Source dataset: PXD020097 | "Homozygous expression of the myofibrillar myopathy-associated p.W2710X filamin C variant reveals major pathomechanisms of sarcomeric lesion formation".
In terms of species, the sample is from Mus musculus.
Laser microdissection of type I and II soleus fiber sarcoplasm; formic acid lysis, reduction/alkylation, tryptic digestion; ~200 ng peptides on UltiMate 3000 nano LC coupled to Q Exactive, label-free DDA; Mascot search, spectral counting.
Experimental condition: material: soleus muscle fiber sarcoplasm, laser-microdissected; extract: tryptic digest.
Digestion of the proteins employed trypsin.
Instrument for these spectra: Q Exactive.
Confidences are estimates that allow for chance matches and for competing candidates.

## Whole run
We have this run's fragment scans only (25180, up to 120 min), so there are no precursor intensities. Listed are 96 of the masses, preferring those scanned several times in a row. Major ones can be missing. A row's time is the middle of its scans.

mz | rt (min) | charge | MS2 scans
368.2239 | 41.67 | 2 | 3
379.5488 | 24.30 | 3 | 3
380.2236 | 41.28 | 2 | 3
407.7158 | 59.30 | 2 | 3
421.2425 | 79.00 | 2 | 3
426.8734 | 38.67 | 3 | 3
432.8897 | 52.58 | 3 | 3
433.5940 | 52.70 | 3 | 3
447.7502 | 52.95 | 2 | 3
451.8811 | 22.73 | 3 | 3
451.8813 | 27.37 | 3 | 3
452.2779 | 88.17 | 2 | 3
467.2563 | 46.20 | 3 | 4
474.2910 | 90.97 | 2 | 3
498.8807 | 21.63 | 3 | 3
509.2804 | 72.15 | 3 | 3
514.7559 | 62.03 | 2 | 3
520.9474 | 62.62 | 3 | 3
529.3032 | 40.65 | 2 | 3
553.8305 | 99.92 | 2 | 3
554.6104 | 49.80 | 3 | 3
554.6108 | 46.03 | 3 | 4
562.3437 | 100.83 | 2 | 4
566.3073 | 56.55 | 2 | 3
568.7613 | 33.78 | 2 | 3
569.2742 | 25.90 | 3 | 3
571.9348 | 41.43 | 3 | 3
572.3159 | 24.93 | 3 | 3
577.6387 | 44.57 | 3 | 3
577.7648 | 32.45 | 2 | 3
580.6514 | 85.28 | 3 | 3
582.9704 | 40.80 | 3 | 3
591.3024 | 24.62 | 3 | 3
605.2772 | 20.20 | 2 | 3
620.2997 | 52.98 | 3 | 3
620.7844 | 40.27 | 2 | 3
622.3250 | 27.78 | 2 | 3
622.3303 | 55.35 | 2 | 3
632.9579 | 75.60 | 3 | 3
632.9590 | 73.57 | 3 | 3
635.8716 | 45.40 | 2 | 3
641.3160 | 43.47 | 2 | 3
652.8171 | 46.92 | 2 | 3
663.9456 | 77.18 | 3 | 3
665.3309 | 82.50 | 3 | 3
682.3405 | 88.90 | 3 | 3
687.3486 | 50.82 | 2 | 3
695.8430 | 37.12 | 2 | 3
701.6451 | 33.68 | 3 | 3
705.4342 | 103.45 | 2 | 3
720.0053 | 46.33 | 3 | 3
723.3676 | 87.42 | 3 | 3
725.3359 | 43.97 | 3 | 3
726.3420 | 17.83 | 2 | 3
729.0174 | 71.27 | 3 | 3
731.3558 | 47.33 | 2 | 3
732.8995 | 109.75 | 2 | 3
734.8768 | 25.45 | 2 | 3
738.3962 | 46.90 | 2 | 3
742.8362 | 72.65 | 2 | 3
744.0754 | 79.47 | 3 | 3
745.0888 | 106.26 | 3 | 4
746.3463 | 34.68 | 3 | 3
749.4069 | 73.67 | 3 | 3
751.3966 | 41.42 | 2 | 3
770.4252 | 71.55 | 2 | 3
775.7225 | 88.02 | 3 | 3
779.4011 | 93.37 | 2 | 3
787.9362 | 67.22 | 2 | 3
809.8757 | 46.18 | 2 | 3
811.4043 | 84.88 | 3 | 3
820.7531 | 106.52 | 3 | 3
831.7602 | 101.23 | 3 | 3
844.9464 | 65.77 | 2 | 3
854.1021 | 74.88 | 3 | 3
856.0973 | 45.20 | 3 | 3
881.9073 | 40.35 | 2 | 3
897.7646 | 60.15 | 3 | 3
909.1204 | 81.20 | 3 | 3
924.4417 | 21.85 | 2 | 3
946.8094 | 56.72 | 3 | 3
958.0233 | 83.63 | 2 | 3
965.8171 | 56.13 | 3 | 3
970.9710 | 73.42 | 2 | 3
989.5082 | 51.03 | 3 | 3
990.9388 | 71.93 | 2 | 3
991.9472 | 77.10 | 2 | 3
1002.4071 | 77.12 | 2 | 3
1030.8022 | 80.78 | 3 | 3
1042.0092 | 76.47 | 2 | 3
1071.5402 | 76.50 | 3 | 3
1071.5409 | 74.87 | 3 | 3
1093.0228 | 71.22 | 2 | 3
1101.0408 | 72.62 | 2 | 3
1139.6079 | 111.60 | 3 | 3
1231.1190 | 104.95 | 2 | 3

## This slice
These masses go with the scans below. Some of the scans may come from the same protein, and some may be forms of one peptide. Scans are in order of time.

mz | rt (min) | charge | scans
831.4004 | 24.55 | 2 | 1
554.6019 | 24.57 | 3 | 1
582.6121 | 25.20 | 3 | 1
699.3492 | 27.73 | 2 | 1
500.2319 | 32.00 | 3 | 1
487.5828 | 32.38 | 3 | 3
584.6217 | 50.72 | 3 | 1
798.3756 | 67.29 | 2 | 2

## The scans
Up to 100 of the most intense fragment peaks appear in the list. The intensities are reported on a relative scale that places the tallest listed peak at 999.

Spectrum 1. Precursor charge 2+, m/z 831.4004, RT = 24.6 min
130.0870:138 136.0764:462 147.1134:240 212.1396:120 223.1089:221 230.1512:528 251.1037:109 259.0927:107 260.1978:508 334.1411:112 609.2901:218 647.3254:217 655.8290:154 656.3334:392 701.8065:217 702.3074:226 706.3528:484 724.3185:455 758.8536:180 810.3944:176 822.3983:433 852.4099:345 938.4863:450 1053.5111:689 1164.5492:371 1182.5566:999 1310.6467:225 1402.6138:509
Putative peptide: YSTKEDKYEEEIK (prob. 0.99)
Source protein: Tropomyosin beta chain (Tpm2, P58774)
Fragment assignments:
130.0870 y1-NH3+
136.0764 immonium Y
147.1134 y1+
212.1396 internal TK-H2O
223.1089 a2+
230.1512 internal TK
251.1037 b2+
259.0927 internal EE
260.1978 y2+
334.1411 b3-H2O+
609.2901 b5+
647.3254 y5+
655.8290 y10++
701.8065 b11++
702.3074 b11++ isotope
706.3528 y11++
724.3185 b6+
810.3944 y6+
822.3983 parent-H2O++
852.4099 b7+
938.4863 y7+
1053.5111 y8+
1164.5492 y9-H2O+
1182.5566 y9+
1310.6467 y10+
1402.6138 b11+

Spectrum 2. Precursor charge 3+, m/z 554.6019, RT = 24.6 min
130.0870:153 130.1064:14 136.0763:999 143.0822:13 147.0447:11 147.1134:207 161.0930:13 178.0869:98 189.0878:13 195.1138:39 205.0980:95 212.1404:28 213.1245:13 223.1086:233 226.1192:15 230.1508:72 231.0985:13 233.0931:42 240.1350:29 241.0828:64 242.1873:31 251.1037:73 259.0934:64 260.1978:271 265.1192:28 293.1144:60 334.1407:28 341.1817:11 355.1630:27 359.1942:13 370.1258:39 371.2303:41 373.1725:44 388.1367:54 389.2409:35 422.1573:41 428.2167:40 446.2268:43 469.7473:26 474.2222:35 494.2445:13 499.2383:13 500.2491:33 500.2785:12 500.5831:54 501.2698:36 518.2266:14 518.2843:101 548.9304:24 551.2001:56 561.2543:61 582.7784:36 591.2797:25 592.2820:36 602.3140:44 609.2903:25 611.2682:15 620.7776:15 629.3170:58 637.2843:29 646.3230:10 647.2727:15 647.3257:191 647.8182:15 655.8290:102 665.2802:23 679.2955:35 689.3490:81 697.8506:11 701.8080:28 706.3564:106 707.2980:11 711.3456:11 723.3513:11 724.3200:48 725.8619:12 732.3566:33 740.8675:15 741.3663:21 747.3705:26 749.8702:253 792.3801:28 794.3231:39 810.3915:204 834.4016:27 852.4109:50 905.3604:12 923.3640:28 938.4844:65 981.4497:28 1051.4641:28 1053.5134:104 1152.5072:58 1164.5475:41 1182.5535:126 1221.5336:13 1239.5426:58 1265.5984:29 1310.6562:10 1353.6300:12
Same neutral mass as scan 1, at another charge and at about the same time. The peaks in common include scan 1's y5+, y6+, y7+, y8+, y9+, y10+, y10++ and y11++.
Putative peptide: YSTKEDKYEEEIK (prob. 0.99)
Source protein: Tropomyosin beta chain (Tpm2, P58774)
Fragment assignments:
130.0870 y1-NH3+
136.0763 immonium Y
147.1134 y1+
161.0930 internal ST-CO
189.0878 internal ST
212.1404 internal TK-H2O
223.1086 a2+
230.1508 internal TK
231.0985 internal EE-CO
233.0931 b2-H2O+
241.0828 internal EE-H2O
242.1873 y2-H2O+
251.1037 b2+
259.0934 internal EE
260.1978 y2+
265.1192 internal YE-CO
293.1144 internal YE
334.1407 b3-H2O+
341.1817 internal TKE-H2O
355.1630 internal KED-H2O
359.1942 internal TKE
370.1258 internal EEE-H2O
371.2303 y3-H2O+
373.1725 internal KED
388.1367 internal EEE
389.2409 y3+
422.1573 internal YEE
446.2268 internal STKE
469.7473 y7++
474.2222 internal TKED
499.2383 b8-H2O++
500.2491 y12+++
500.2785 y4-H2O+
500.5831 y12+++ isotope
501.2698 internal KEDK
518.2843 y4+
548.9304 parent-NH3+++
551.2001 internal YEEE
582.7784 y9-H2O++
591.2797 b5-H2O+
609.2903 b5+
629.3170 y5-H2O+
637.2843 b10++
647.3257 y5+
655.8290 y10++
701.8080 b11++
706.3564 y11++
707.2980 b6-NH3+
724.3200 b6+
740.8675 y12-H2O++
741.3663 y12-H2O++ isotope
749.8702 y12++
792.3801 y6-H2O+
810.3915 y6+
834.4016 b7-H2O+
852.4109 b7+
938.4844 y7+
1053.5134 y8+
1164.5475 y9-H2O+
1182.5535 y9+
1310.6562 y10+

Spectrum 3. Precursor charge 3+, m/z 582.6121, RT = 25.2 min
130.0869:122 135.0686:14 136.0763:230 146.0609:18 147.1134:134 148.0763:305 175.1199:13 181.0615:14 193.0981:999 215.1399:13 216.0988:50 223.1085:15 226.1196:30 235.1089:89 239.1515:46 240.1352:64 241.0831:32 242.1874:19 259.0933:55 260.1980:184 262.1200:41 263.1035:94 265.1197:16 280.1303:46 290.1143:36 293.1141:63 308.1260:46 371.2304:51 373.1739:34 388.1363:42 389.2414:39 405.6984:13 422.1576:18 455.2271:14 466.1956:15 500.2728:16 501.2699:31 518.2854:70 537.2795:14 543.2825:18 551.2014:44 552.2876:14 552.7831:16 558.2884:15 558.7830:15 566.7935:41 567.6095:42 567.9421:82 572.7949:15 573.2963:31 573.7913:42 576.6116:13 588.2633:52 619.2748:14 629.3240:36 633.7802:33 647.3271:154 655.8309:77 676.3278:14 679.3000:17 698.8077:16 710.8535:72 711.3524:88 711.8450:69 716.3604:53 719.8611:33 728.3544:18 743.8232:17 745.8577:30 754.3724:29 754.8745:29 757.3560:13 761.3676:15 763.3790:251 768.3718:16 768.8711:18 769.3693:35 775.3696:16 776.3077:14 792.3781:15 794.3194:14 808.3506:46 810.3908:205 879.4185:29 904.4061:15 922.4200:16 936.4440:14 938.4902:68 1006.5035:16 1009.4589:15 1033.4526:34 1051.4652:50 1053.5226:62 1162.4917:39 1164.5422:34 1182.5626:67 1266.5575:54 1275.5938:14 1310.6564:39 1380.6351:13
Putative peptide: [Carbamidomethyl]-YSQKEDKYEEEIK (prob. 0.90)
Source protein: Tropomyosin alpha-1 chain (Tpm1, P58771) (or a close relative)
Fragment assignments:
130.0869 y1-NH3+
136.0763 immonium Y
147.1134 y1+
193.0981 a1+
216.0988 internal SQ
241.0831 internal EE-H2O
242.1874 y2-H2O+
259.0933 internal EE
260.1980 y2+
265.1197 internal YE-CO
280.1303 a2+
290.1143 b2-H2O+
293.1141 internal YE
308.1260 b2+
371.2304 y3-H2O+
373.1739 internal KED
388.1363 internal EEE
389.2414 y3+
405.6984 y6++
422.1576 internal YEE
500.2728 y4-H2O+
501.2699 internal KEDK
518.2854 y4+
551.2014 internal YEEE
576.6116 parent-H2O+++
629.3240 y5-H2O+
647.3271 y5+
655.8309 y10++
679.3000 b10++
710.8535 y11-H2O++
711.3524 y11-NH3++
719.8611 y11++
743.8232 b11++
754.3724 y12-H2O++
754.8745 y12-H2O++ isotope
763.3790 y12++
792.3781 y6-H2O+
808.3506 b6+
810.3908 y6+
936.4440 b7+
938.4902 y7+
1053.5226 y8+
1164.5422 y9-H2O+
1182.5626 y9+
1310.6564 y10+

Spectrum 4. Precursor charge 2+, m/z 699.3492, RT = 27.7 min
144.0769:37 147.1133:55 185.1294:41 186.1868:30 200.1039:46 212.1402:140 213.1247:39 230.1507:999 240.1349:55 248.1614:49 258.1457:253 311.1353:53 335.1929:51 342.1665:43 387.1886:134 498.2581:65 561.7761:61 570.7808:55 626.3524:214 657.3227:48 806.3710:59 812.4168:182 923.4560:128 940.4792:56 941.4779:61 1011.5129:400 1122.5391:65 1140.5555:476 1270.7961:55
Putative peptide: [Carbamidomethyl]-SLEAQADKYSTK (prob. 0.70); or anything else (prob. 0.30)
Source protein: Tropomyosin beta chain (Tpm2, P58774), if the peptide is right
Fragment assignments:
147.1133 y1+
200.1039 internal AQ
230.1507 a2+
240.1349 b2-H2O+
248.1614 y2+
258.1457 b2+
335.1929 y3+
387.1886 b3+
498.2581 y4+
561.7761 y10-H2O++
570.7808 y10++
626.3524 y5+
657.3227 b6+
812.4168 y7+
923.4560 y8-NH3+
940.4792 y8+
941.4779 y8+ isotope
1011.5129 y9+
1122.5391 y10-H2O+
1140.5555 y10+

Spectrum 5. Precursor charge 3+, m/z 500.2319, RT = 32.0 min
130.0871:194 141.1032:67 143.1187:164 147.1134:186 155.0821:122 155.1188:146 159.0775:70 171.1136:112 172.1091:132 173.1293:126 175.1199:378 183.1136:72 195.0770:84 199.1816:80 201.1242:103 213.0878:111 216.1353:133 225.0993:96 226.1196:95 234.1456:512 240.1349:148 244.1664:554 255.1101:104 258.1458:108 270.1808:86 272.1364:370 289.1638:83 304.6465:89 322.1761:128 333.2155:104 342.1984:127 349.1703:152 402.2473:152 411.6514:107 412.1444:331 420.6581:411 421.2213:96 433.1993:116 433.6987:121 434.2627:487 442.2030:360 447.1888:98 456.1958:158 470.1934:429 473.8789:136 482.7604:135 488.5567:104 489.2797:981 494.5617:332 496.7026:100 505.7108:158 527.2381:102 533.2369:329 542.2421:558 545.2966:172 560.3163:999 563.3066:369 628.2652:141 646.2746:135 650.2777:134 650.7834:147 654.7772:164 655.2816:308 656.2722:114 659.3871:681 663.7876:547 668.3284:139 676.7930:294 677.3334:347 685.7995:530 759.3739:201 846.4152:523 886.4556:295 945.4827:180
Putative peptide: KATDAEADVASLNR + a calcium ion in place of two protons (+37.947 Da) (site open) (prob. 0.90)
Source protein: Tropomyosin alpha-1 chain (Tpm1, P58771) (or a close relative)
Fragment assignments:
143.1187 internal VA-CO
159.0775 internal AS
171.1136 internal VA
173.1293 internal SL-CO
175.1199 y1+
183.1136 b2-NH3+
201.1242 internal SL
240.1349 internal VAS-H2O
258.1458 internal VAS
272.1364 y2-NH3+
289.1638 y2+
402.2473 y3+
411.6514 b8-H2O++
412.1444 b8-NH3++
420.6581 b8++
433.1993 y8-H2O++
433.6987 y8-H2O++ isotope
442.2030 y8++
470.1934 b9++
489.2797 y4+
494.5617 parent-NH3+++
496.7026 b10-H2O++
505.7108 b10++
533.2369 y10-H2O++
542.2421 y10++
560.3163 y5+
650.2777 y12++
650.7834 y12++ isotope
659.3871 y6+
676.7930 y13-H2O++
685.7995 y13++

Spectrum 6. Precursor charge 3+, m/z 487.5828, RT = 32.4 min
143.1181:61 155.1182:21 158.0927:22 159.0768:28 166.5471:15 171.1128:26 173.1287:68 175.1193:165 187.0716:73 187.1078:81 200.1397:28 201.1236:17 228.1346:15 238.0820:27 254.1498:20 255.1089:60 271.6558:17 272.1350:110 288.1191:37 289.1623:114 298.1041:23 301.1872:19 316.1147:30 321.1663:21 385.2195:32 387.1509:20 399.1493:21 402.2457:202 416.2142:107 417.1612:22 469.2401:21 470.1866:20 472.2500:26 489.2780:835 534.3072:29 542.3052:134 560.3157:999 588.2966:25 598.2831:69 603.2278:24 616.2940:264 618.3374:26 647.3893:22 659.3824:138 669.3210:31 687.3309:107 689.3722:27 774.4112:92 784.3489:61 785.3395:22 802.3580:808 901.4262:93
Against scan 5, the neutral mass is about 37.95 Da lighter. Shared peaks include that scan's y1+, y2+, y3+, y4+, y5+ and y6+.
Putative peptide: KATDAEADVASLNR (prob. 0.99)
Source protein: Tropomyosin alpha-1 chain (Tpm1, P58771) (or a close relative)
Fragment assignments:
143.1181 internal VA-CO
158.0927 y1-NH3+
159.0768 internal AS
171.1128 internal VA
173.1287 internal SL-CO
175.1193 y1+
187.0716 internal DA
200.1397 b2+
201.1236 internal SL
228.1346 internal LN
271.6558 y5-H2O++
272.1350 y2-NH3+
288.1191 internal ATD
289.1623 y2+
298.1041 internal DAE-H2O
301.1872 b3+
316.1147 internal DAE
385.2195 y3-NH3+
387.1509 internal DAEA
402.2457 y3+
416.2142 b4+
417.1612 internal TDAE
469.2401 b5-H2O+
472.2500 y4-NH3+
489.2780 y4+
542.3052 y5-H2O+
560.3157 y5+
588.2966 a6+
598.2831 b6-H2O+
616.2940 b6+
659.3824 y6+
669.3210 b7-H2O+
687.3309 b7+
774.4112 y7+
784.3489 b8-H2O+
802.3580 b8+
901.4262 b9+

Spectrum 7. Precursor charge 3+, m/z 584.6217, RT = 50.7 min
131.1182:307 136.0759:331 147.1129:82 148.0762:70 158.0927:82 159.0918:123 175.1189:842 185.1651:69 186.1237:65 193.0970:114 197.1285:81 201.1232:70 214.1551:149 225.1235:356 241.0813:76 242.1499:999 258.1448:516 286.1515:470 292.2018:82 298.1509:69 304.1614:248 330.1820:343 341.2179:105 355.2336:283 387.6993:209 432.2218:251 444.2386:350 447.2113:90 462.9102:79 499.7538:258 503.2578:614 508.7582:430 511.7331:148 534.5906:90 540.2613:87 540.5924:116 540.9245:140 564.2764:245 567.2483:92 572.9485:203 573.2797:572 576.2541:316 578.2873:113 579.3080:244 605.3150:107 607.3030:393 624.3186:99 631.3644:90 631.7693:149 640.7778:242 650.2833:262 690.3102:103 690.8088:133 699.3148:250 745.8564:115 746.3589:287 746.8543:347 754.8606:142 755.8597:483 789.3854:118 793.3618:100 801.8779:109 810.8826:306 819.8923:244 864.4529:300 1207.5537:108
Putative peptide: IQLVEEELDRAQER with an aluminium ion in place of three protons (+23.958 Da); the site is not settled (prob. 0.90)
Source protein: Tropomyosin alpha-1 chain (Tpm1, P58771) (or a close relative)
Fragment assignments:
158.0927 y1-NH3+
175.1189 y1+
214.1551 a2+
225.1235 b2-NH3+
242.1499 b2+
286.1515 y2-H2O+
304.1614 y2+
330.1820 y5++
341.2179 internal QLV
355.2336 b3+
387.6993 y6++
432.2218 y3+
444.2386 y7++
499.7538 y8-H2O++
503.2578 y4+
508.7582 y8++
564.2764 y9-H2O++
573.2797 y9++
579.3080 a5+
607.3030 b5+
640.7778 y10-H2O++
690.3102 y11-H2O++
690.8088 y11-NH3++
699.3148 y11++
746.8543 y12-H2O++
755.8597 y12++
810.8826 y13-H2O++
819.8923 y13++

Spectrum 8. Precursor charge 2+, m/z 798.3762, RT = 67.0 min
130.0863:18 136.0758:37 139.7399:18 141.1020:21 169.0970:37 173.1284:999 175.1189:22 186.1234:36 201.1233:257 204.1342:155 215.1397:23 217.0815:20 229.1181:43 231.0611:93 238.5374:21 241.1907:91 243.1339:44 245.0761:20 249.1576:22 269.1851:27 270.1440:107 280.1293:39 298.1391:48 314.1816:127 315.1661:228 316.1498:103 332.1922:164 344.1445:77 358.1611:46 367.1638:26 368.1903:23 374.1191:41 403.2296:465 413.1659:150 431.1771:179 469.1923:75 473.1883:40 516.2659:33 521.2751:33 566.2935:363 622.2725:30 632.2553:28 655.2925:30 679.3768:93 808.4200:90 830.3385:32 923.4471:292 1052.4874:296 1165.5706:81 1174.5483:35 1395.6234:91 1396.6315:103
Putative peptide: no peptide assigned

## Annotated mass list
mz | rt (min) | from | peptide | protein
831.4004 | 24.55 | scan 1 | YSTKEDKYEEEIK | Tpm2
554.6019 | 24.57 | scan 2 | YSTKEDKYEEEIK | Tpm2
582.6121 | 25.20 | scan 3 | [Carbamidomethyl]-YSQKEDKYEEEIK | Tpm1 (or a close relative)
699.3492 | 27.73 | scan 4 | [Carbamidomethyl]-SLEAQADKYSTK (uncertain) | Tpm2, if the peptide is right
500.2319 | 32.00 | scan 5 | KATDAEADVASLNR plus a calcium ion in place of two protons (+37.947 Da), site not determined | Tpm1 (or a close relative)
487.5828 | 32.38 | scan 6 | KATDAEADVASLNR | Tpm1 (or a close relative)
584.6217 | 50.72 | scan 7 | IQLVEEELDRAQER + an aluminium ion in place of three protons (+23.958 Da) (site open) | Tpm1 (or a close relative)
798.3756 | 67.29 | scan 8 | unassigned | -

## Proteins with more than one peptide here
- Scans 3, 5, 6 and 7: 3 peptides of Tropomyosin alpha-1 chain (Tpm1, P58771). These scans cover residues 77-90, 92-105 and 214-226 of its 284 residues. Each could also come from a close relative.